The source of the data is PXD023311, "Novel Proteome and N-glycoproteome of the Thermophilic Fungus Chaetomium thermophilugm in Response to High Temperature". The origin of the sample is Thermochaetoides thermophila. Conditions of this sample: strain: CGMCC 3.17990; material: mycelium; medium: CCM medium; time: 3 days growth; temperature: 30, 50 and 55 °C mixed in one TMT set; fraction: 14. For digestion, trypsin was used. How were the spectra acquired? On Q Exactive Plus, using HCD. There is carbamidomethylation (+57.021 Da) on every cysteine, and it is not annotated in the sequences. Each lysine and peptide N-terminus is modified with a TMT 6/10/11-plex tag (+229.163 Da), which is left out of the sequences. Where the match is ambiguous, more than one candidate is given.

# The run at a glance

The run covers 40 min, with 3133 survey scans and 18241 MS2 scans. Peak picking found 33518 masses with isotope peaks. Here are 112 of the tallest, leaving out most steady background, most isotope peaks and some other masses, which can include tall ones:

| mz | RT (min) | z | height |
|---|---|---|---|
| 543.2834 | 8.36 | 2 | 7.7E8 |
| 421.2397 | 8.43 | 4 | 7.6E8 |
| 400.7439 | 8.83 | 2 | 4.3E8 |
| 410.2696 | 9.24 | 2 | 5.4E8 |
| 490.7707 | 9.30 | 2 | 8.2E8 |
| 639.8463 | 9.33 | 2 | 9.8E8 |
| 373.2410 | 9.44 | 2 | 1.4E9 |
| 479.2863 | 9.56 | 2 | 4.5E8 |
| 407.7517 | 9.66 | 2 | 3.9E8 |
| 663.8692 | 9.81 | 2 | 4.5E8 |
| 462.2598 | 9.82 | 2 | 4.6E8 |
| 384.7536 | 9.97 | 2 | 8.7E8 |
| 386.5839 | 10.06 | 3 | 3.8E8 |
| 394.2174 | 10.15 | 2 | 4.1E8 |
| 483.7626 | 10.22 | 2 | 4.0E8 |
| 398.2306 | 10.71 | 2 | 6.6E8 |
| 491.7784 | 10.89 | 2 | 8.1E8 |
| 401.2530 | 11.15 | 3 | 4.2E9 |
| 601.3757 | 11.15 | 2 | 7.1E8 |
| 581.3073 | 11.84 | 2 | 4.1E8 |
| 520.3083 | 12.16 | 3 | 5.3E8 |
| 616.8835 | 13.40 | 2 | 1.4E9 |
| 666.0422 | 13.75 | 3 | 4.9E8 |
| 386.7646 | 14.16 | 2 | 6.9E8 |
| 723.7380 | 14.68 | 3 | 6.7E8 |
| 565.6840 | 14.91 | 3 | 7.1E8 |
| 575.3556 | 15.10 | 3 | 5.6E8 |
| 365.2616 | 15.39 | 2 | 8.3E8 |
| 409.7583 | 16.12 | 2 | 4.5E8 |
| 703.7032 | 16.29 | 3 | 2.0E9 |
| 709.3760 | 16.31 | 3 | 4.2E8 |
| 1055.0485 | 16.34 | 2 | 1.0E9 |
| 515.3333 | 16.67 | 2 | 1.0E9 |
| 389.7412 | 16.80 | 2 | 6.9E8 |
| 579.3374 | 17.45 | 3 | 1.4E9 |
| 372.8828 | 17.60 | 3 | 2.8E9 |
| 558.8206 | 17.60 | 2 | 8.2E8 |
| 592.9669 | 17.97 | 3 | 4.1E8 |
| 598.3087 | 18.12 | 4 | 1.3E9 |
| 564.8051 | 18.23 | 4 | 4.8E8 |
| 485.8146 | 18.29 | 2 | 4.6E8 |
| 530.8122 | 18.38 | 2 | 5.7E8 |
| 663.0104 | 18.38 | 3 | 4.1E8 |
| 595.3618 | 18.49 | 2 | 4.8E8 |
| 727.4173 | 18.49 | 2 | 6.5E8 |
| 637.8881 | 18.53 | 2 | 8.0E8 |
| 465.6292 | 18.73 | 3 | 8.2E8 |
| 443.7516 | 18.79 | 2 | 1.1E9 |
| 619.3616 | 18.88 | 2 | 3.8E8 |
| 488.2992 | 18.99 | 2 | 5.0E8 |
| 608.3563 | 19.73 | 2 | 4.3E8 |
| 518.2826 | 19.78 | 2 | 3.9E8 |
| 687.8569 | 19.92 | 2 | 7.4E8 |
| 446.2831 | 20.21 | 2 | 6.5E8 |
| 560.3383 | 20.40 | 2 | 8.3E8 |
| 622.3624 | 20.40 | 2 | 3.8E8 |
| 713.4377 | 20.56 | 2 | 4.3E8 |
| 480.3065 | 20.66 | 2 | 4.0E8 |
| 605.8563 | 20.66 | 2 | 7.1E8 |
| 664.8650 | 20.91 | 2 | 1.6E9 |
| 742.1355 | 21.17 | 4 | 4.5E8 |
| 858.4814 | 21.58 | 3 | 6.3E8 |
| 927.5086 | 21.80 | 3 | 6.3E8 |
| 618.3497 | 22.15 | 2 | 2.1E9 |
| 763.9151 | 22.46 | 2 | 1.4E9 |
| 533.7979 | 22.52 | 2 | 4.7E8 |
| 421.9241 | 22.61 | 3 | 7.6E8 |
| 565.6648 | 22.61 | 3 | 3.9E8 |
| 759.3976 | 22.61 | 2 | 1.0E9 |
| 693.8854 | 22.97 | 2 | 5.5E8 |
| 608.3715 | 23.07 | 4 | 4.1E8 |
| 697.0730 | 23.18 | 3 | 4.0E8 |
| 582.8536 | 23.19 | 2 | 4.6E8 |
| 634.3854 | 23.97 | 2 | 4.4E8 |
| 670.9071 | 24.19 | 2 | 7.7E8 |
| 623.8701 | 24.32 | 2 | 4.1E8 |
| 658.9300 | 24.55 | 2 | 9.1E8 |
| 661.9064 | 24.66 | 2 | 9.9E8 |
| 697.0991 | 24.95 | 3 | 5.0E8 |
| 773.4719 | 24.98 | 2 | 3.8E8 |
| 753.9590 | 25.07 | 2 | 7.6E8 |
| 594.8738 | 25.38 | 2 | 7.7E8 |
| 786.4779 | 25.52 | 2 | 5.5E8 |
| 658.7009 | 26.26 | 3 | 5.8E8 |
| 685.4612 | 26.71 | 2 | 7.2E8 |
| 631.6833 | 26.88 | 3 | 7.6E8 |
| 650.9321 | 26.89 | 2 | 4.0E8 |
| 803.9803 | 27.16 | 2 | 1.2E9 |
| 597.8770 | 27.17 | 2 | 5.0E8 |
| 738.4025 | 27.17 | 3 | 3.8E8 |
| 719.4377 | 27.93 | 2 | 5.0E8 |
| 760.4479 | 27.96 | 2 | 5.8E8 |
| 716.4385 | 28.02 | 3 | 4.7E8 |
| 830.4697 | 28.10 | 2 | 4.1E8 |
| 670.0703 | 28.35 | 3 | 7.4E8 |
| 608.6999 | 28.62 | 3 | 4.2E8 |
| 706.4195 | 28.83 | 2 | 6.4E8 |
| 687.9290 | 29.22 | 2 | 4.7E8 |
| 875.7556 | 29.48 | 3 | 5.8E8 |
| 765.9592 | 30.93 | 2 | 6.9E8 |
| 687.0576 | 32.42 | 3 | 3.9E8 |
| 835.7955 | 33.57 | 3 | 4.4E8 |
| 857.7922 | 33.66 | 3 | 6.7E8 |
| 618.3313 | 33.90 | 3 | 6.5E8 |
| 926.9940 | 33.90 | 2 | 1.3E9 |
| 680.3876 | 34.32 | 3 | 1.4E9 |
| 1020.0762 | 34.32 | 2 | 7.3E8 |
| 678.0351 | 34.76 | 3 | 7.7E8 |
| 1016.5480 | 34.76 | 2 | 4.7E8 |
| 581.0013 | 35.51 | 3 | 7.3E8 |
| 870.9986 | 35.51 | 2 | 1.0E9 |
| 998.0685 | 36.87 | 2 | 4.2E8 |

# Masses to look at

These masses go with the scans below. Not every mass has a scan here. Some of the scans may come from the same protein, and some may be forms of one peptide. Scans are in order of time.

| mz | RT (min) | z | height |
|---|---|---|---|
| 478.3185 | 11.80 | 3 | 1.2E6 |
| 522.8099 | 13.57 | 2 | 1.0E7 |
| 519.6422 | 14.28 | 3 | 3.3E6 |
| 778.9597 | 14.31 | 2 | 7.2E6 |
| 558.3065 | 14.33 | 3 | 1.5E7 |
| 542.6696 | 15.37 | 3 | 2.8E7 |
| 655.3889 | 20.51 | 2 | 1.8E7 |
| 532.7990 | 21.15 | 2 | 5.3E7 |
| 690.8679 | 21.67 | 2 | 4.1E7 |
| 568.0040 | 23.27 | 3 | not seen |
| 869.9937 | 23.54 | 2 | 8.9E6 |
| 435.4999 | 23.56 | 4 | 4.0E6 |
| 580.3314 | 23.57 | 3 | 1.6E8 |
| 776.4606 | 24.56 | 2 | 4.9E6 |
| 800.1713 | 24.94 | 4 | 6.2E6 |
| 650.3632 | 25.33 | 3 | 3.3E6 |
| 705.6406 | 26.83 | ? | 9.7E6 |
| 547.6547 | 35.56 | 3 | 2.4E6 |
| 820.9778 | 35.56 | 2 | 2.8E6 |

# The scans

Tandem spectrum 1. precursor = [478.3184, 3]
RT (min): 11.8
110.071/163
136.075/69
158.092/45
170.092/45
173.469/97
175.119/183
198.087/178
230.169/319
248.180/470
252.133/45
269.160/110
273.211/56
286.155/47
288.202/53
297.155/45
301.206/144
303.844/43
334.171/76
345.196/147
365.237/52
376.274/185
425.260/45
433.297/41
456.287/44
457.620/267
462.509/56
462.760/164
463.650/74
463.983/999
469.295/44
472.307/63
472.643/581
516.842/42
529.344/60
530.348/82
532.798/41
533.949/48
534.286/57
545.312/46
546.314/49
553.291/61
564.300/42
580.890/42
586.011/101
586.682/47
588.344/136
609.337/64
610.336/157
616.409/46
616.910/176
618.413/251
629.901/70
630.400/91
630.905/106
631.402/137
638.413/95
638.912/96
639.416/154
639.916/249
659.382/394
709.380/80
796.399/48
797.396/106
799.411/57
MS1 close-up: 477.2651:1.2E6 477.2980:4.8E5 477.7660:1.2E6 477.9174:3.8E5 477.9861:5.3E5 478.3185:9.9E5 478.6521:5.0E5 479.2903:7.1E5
Peptide call: unidentified

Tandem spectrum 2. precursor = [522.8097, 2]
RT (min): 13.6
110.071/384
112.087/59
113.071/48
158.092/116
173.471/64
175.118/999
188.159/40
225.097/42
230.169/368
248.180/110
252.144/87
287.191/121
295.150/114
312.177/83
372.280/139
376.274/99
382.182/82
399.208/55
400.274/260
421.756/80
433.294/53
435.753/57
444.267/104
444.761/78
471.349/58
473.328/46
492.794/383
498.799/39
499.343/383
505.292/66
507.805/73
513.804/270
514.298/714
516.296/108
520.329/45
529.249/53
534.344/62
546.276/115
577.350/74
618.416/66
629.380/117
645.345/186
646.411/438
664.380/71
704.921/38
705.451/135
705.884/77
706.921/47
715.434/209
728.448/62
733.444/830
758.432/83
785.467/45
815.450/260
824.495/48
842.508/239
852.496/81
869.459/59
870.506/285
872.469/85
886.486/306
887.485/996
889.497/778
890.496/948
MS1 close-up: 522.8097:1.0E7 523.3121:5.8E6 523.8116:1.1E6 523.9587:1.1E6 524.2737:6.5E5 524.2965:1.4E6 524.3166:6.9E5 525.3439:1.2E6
Peptide call: GIVFSHR
ID confidence: 99%
From: Tryptophan--tRNA ligase, cytoplasmic (CTHT_0061760, G0SFE5, Chaetomium thermophilum)
Ions assigned:
immonium H 110.071
immonium R-NH3 112.087
y1-NH3 158.092
y1 175.118
SH internal 225.097
whole tag 230.169
b1 287.191
y2-NH3 295.150
y2 312.177
a2 372.280
y3-NH3 382.182
y3 399.208
b2 400.274
b6^2 435.753
a3 471.349
b3 499.343
prec-H2O^2 513.804
prec-NH3^2 514.298
y4-NH3 529.249
y4 546.276
a4 618.416
y5 645.345
b4 646.411
a5 705.451
b5-H2O 715.434
b5 733.444
y6 758.432
a6 842.508
b6-H2O 852.496
b6 870.506

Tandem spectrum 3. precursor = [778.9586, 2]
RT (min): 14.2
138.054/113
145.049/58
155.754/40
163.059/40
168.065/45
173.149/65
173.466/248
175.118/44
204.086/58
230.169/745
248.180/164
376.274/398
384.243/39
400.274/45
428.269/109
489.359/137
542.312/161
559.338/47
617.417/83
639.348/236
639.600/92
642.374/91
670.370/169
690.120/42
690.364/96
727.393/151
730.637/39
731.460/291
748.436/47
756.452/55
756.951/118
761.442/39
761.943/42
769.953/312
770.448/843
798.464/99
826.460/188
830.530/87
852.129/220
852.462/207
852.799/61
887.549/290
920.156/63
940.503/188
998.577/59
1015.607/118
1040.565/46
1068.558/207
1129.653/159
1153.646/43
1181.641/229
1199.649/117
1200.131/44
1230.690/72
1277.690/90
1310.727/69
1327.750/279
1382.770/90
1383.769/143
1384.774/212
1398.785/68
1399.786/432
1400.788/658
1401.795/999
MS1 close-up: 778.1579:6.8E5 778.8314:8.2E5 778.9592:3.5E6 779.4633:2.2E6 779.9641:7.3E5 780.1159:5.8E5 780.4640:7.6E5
Peptide call: PTNQGVNQLK
ID confidence: 99%
From: Ribosomal protein L15 (CTHT_0002100, G0RZ88, Chaetomium thermophilum)
Ions assigned:
whole tag 230.169
y1 376.274
a2 400.274
b2 428.269
y2 489.359
b3 542.312
y3 617.417
a4 642.374
b4 670.370
b5 727.393
y4 731.460
prec-H2O^2 769.953
prec-NH3^2 770.448
a6 798.464
b6 826.460
y5 830.530
y6 887.549
b7 940.503
y7-NH3 998.577
y7 1015.607
a8 1040.565
b8 1068.558
y8 1129.653
a9 1153.646
b9 1181.641
y9 1230.690

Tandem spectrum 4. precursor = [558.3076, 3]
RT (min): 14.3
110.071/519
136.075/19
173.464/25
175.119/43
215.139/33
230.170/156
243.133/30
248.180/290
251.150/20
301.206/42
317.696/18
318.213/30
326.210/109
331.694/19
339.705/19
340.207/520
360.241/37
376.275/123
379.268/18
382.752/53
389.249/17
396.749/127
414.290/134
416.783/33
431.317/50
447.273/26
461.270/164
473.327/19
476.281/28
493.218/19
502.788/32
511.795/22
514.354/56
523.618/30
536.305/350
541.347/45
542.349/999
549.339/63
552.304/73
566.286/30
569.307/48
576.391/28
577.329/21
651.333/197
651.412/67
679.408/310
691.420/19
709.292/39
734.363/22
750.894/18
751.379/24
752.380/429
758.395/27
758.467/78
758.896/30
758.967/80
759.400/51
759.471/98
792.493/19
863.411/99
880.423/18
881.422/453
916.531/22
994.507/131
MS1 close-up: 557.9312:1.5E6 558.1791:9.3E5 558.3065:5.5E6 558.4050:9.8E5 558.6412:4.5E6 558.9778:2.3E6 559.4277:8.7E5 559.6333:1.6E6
Peptide call: ALQHLETDCK
ID confidence: 99%
From: N-terminal acetyltransferase-like protein (CTHT_0031530, G0S4M4, Chaetomium thermophilum)
Ions assigned:
immonium H 110.071
LE-CO internal 215.139
whole tag 230.170
LE internal 243.133
HL internal 251.150
b1 301.206
b4-NH3^2 331.694
b4^2 340.207
y1 376.275
b5^2 396.749
b2 414.290
b6^2 461.270
b7-H2O^2 502.788
b7^2 511.795
a3 514.354
y2 536.305
b3 542.349
prec-H2O^3 552.304
y7^2 566.286
b8^2 569.307
y3 651.333
a4 651.412
b4 679.408
y4-H2O 734.363
y4 752.380
b5 792.493
y5-H2O 863.411
y5 881.422
y6 994.507

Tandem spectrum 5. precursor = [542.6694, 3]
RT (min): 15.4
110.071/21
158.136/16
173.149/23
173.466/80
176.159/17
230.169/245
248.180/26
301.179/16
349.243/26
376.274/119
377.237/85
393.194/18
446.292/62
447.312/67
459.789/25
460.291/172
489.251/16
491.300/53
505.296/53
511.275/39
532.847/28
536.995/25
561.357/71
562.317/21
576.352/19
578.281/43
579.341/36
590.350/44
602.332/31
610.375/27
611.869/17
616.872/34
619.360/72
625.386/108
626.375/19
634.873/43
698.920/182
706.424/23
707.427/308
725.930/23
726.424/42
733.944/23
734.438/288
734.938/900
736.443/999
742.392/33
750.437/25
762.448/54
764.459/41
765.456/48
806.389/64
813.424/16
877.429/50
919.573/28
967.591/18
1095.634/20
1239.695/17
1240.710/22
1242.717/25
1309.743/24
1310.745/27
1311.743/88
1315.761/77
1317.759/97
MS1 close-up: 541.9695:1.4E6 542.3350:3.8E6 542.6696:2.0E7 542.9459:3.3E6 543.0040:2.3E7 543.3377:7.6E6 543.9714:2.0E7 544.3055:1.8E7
Peptide call: FQGKPYAK
ID confidence: 99%
From: Tryptophan--tRNA ligase, cytoplasmic (CTHT_0061760, G0SFE5, Chaetomium thermophilum)
Ions assigned:
whole tag 230.169
a1 349.243
y1 376.274
b1 377.237
y2 447.312
b4^2 460.291
b2 505.296
y5^2 532.847
prec-NH3^3 536.995
y6^2 561.357
b3 562.317
b6^2 590.350
y3 610.375
y7^2 625.386
y4 707.427
b4 919.573

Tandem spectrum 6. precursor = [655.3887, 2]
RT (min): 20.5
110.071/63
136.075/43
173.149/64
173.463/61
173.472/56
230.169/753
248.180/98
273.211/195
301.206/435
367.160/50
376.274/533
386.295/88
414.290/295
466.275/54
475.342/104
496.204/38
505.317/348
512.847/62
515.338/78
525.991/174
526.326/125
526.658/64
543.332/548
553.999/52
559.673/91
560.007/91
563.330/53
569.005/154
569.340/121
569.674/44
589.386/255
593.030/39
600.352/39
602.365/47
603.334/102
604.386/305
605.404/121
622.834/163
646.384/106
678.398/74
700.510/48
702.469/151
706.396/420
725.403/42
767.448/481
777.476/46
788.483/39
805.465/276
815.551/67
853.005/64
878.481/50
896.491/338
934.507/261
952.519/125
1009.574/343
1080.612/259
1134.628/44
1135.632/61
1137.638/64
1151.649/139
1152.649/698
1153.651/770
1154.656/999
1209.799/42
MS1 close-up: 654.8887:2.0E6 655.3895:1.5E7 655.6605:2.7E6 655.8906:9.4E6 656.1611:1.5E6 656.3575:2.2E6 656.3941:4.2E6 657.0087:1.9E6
Peptide call: ALEYVEK
ID confidence: 99%
From: N-terminal acetyltransferase-like protein (CTHT_0031530, G0S4M4, Chaetomium thermophilum)
Ions assigned:
immonium Y 136.075
whole tag 230.169
a1 273.211
b1 301.206
y1 376.274
a2 386.295
b2 414.290
y2 505.317
a3 515.338
b3 543.332
y3 604.386
prec-H2O^2 646.384
a4 678.398
b4 706.396
y4 767.448
b5 805.465
y5-H2O 878.481
y5 896.491
b6 934.507
y6 1009.574

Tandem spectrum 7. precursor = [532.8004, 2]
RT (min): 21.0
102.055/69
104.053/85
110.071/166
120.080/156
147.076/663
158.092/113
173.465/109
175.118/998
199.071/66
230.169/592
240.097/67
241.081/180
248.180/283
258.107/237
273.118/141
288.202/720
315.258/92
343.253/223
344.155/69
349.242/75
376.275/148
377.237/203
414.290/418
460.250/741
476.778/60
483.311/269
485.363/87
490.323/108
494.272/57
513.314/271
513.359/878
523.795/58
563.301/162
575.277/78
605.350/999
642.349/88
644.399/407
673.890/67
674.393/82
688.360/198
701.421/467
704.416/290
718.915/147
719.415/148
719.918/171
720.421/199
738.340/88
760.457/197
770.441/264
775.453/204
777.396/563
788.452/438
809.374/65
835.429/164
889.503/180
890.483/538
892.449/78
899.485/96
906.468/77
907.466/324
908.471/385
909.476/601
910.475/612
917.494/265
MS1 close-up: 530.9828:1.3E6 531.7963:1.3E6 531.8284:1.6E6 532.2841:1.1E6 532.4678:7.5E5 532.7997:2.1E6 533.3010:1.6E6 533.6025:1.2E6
Peptide call: FIDVADR
ID confidence: 99%
From: UDENN domain-containing protein (CTHT_0004700, G0RXY2, Chaetomium thermophilum)
Ions assigned:
immonium F 120.080
y1-NH3 158.092
y1 175.118
whole tag 230.169
y2-NH3 273.118
y3-NH3 344.155
a1 349.242
b1 377.237
y4 460.250
b2 490.323
prec-H2O^2 523.795
y5 575.277
b3 605.350
y6 688.360
b4 704.416
b5 775.453
b6 890.483

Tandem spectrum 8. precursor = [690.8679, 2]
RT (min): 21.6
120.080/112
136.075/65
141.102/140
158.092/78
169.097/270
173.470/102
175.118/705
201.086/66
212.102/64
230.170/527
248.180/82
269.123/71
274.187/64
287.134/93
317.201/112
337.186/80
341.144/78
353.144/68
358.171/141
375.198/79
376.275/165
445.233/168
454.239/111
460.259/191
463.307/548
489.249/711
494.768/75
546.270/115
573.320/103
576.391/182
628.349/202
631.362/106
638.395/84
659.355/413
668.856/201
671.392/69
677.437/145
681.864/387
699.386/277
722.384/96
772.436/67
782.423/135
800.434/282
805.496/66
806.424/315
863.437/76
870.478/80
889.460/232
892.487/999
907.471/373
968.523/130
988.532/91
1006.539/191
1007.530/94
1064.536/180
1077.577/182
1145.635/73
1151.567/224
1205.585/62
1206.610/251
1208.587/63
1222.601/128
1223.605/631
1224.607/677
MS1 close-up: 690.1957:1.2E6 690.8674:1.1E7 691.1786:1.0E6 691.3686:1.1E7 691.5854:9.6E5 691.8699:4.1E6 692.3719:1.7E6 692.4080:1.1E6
Peptide call: SGDGLFTVAER
ID confidence: 99%
From: 3-hydroxyacyl-CoA dehydrogenase-like protein (CTHT_0034930, G0S6H4, Chaetomium thermophilum)
Ions assigned:
immonium F 120.080
y1-NH3 158.092
y1 175.118
AE internal 201.086
whole tag 230.170
y2-NH3 287.134
b1 317.201
y3-NH3 358.171
y3 375.198
b3 489.249
b4 546.270
a5 631.362
b5 659.355
prec-H2O^2 681.864
y6 722.384
b6 806.424
b7-H2O 889.460
y8 892.487
b7 907.471
b8-H2O 988.532
b8 1006.539
y10 1064.536
b9 1077.577
b10 1206.610

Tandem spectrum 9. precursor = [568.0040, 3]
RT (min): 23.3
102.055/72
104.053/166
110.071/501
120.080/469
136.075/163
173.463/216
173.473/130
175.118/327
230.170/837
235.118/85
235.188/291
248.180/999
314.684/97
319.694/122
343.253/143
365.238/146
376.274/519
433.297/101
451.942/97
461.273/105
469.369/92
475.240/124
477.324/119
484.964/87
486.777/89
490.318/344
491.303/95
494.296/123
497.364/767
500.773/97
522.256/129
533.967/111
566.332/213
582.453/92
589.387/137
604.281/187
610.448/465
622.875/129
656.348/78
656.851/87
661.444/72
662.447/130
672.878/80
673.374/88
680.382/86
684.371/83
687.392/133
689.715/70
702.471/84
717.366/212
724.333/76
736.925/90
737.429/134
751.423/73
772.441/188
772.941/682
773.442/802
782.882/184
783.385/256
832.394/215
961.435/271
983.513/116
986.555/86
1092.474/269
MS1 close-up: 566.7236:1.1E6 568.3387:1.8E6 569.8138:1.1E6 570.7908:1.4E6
Peptide call: LAWRDELVGGK
ID confidence: 90%
From: Ubiquitin conjugating enzyme-like protein (CTHT_0066150, G0SGF6, Chaetomium thermophilum)
Ions assigned:
immonium E 102.055
whole tag 230.170
b1 343.253
y1 376.274
y2 433.297
y3 490.318
b6^2 500.773
y4 589.387
y10^2 680.382
y5 702.471
b6-NH3 983.513

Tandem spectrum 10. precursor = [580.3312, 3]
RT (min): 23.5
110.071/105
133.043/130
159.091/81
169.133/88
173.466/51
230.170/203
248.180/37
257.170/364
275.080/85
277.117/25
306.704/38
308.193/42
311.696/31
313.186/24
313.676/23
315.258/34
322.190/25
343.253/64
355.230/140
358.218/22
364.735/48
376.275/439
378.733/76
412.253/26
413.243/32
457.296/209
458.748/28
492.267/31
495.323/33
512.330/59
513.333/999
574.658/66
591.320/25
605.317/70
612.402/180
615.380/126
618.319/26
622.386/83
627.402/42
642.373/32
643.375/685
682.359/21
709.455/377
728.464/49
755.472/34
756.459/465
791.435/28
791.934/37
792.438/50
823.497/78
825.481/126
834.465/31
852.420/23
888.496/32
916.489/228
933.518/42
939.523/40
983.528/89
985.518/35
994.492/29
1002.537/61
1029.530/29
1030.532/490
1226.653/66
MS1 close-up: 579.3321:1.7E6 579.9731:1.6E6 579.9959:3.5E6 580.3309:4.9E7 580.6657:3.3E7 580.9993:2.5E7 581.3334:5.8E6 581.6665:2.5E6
Peptide call: INWICNPVHK
ID confidence: 99%
From: Ribosomal protein L15 (CTHT_0002100, G0RZ88, Chaetomium thermophilum)
Ions assigned:
immonium H 110.071
immonium C(cam) 133.043
immonium W 159.091
whole tag 230.170
y2^2 257.170
CN internal 275.080
y3^2 306.704
a1 315.258
b1 343.253
y4^2 355.230
y1 376.275
y5^2 412.253
b2 457.296
y6^2 492.267
y2-H2O 495.323
y2 513.333
prec-NH3^3 574.658
y3 612.402
a3 615.380
b3 643.375
b9^2 682.359
y4 709.455
a4 728.464
b4 756.459
y5 823.497
a5 888.496
b5 916.489
y6 983.528
a6 1002.537
b6 1030.532
b8 1226.653

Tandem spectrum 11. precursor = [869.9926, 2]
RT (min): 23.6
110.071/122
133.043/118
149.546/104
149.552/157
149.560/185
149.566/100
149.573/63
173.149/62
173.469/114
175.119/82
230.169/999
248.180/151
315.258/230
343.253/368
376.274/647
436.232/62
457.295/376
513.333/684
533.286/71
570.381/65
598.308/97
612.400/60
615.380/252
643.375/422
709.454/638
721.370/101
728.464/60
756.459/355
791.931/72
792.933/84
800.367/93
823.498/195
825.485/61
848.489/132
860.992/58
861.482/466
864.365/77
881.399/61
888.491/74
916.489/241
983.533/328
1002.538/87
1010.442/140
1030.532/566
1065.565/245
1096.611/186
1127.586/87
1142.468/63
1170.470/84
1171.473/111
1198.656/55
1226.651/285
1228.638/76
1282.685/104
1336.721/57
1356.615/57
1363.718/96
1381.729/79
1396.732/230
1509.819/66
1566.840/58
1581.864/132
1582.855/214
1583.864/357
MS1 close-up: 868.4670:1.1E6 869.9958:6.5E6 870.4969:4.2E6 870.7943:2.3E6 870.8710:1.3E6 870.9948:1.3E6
Same neutral mass as scan 10, at another charge and at about the same time. Shared peaks include scan 10's b6, b8, y1, y2, y3, y4, y5 and y6.
Peptide call: INWICNPVHK
ID confidence: 99%
From: Ribosomal protein L15 (CTHT_0002100, G0RZ88, Chaetomium thermophilum)
Ions assigned:
immonium H 110.071
immonium C(cam) 133.043
whole tag 230.169
a1 315.258
b1 343.253
y1 376.274
b2 457.295
y2 513.333
y3 612.400
a3 615.380
b3 643.375
y4 709.454
a4 728.464
b4 756.459
y5 823.498
prec-H2O^2 860.992
prec-NH3^2 861.482
a5 888.491
b5 916.489
y6 983.533
a6 1002.538
b6 1030.532
y7 1096.611
b7 1127.586
a8 1198.656
b8 1226.651
y8 1282.685
b9 1363.718
y9 1396.732

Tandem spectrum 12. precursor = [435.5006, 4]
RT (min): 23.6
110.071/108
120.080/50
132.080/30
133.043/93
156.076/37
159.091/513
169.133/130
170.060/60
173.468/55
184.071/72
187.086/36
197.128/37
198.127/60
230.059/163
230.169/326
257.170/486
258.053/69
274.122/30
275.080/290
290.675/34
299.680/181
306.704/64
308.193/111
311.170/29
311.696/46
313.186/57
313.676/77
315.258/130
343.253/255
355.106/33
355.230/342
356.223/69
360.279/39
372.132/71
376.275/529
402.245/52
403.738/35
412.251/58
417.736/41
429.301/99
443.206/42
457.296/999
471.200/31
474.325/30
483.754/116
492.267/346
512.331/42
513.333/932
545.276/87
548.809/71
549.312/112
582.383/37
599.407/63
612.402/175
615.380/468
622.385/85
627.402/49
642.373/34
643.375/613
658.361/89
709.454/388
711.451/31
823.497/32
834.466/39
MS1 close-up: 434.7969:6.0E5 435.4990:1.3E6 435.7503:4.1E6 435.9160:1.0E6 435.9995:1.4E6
Same neutral mass as scan 10, in a different charge state and at about the same time. Shared peaks include scan 10's y2^2, y3, y3^2, y4, y4^2, y5, y5^2 and y6^2.
Peptide call: INWICNPVHK
ID confidence: 99%
From: Ribosomal protein L15 (CTHT_0002100, G0RZ88, Chaetomium thermophilum)
Ions assigned:
immonium H 110.071
immonium C(cam) 133.043
immonium W 159.091
PV-CO internal 169.133
PV internal 197.128
whole tag 230.169
y2^2 257.170
IC internal 274.122
CN internal 275.080
y3^2 306.704
NPV internal 311.170
a1 315.258
b1 343.253
y4^2 355.230
CNP internal 372.132
y1 376.275
y5-NH3^2 403.738
y5^2 412.251
a2 429.301
b2 457.296
CNPV internal 471.200
y6-NH3^2 483.754
y6^2 492.267
y2 513.333
y7^2 548.809
y3 612.402
a3 615.380
b3 643.375
y4 709.454
y5 823.497

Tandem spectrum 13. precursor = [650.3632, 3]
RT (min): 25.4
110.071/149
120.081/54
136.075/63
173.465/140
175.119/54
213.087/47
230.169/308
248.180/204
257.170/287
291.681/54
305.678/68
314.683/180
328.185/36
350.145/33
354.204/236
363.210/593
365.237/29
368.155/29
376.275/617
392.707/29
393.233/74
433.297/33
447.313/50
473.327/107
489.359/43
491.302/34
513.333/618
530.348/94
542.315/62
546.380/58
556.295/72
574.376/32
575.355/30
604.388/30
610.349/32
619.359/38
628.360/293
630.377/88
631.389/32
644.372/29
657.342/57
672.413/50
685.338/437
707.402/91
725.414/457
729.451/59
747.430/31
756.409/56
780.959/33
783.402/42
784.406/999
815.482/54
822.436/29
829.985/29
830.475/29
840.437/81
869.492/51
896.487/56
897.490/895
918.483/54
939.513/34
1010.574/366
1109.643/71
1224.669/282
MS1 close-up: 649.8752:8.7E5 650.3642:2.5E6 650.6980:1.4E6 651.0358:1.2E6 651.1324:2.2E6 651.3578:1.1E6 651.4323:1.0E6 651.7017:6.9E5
Peptide call: YYEVILVDPN[Deamidated]HK
ID confidence: 99%
From: Ribosomal protein L15 (CTHT_0002100, G0RZ88, Chaetomium thermophilum)
Ions assigned:
immonium H 110.071
immonium Y 136.075
DP internal 213.087
whole tag 230.169
y2^2 257.170
y3^2 314.683
LVD internal 328.185
PN[Deamidated]H internal 350.145
y4^2 363.210
a1 365.237
y1 376.275
b1 393.233
y2 513.333
b2 556.295
y3-H2O 610.349
y3 628.360
a3 657.342
b3 685.338
y4-H2O 707.402
y4 725.414
a4 756.409
b4 784.406
y5-H2O 822.436
y5 840.437
a5 869.492
b5 897.490
y6 939.513
b6 1010.574
b7 1109.643
b8 1224.669

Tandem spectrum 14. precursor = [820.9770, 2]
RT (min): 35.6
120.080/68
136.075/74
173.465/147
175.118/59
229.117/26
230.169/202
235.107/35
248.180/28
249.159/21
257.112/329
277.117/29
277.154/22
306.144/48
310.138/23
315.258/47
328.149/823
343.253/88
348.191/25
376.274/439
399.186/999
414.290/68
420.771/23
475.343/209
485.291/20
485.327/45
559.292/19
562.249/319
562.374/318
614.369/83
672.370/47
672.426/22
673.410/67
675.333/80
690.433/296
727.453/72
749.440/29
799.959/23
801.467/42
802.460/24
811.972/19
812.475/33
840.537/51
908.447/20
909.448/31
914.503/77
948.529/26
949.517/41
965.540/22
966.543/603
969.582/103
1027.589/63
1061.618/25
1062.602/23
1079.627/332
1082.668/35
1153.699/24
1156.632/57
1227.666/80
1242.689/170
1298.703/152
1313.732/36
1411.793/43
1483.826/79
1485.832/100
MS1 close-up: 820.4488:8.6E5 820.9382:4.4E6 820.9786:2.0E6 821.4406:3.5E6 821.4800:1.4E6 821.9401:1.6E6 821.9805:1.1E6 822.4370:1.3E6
Peptide call: LAAEILELAGNAAR
ID confidence: 99%
From: Histone H2A (CTHT_0048200, G0SAY1, Chaetomium thermophilum)
Ions assigned:
y1 175.118
whole tag 230.169
a1 315.258
b1 343.253
b2 414.290
b3 485.327
y6 559.292
b4 614.369
b5 727.453
prec-H2O^2 811.972
prec-H2O^2 isotope 812.475
b6 840.537
y9 914.503
b7 969.582
y10 1027.589
b8 1082.668
b9 1153.699
y11 1156.632
y12 1227.666
y13 1298.703

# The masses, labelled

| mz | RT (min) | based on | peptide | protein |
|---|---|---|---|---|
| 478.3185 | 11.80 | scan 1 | unknown | - |
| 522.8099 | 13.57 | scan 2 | GIVFSHR | Tryptophan--tRNA ligase, cytoplasmic (G0SFE5) |
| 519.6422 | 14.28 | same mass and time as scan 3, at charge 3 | PTNQGVNQLK | Ribosomal protein L15 (G0RZ88) |
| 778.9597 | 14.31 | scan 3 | PTNQGVNQLK | Ribosomal protein L15 (G0RZ88) |
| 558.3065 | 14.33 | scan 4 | ALQHLETDCK | N-terminal acetyltransferase-like protein (G0S4M4) |
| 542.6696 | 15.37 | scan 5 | FQGKPYAK | Tryptophan--tRNA ligase, cytoplasmic (G0SFE5) |
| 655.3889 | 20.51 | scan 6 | ALEYVEK | N-terminal acetyltransferase-like protein (G0S4M4) |
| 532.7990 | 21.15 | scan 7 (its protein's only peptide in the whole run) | FIDVADR | UDENN domain-containing protein (G0RXY2) (rests on one peptide) |
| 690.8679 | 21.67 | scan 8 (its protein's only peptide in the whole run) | SGDGLFTVAER | 3-hydroxyacyl-CoA dehydrogenase-like protein (G0S6H4) (rests on one peptide) |
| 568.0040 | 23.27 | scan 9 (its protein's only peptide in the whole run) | LAWRDELVGGK | Ubiquitin conjugating enzyme-like protein (G0SGF6) (rests on one peptide) |
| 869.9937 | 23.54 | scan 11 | INWICNPVHK | Ribosomal protein L15 (G0RZ88) |
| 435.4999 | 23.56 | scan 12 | INWICNPVHK | Ribosomal protein L15 (G0RZ88) |
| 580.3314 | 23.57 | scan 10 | INWICNPVHK | Ribosomal protein L15 (G0RZ88) |
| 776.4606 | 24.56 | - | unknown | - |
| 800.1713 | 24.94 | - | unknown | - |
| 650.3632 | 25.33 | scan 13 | YYEVILVDPN[Deamidated]HK | Ribosomal protein L15 (G0RZ88) |
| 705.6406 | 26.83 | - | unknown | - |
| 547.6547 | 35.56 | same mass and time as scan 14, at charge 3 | LAAEILELAGNAAR | Histone H2A (G0SAY1) |
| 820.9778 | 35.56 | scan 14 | LAAEILELAGNAAR | Histone H2A (G0SAY1) |

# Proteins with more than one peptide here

- Scans 2 and 5: 2 peptides of Tryptophan--tRNA ligase, cytoplasmic (CTHT_0061760, G0SFE5, Chaetomium thermophilum). These scans cover residues 76-82 and 267-274 of its 492 residues.
- Scans 3, 10, 11, 12 and 13: 3 peptides of Ribosomal protein L15 (CTHT_0002100, G0RZ88, Chaetomium thermophilum). These scans cover residues 84-93, 129-140 and 148-157 of its 203 residues.
- Scans 4 and 6: 2 peptides of N-terminal acetyltransferase-like protein (CTHT_0031530, G0S4M4, Chaetomium thermophilum). These scans cover residues 206-215 and 392-398 of its 744 residues.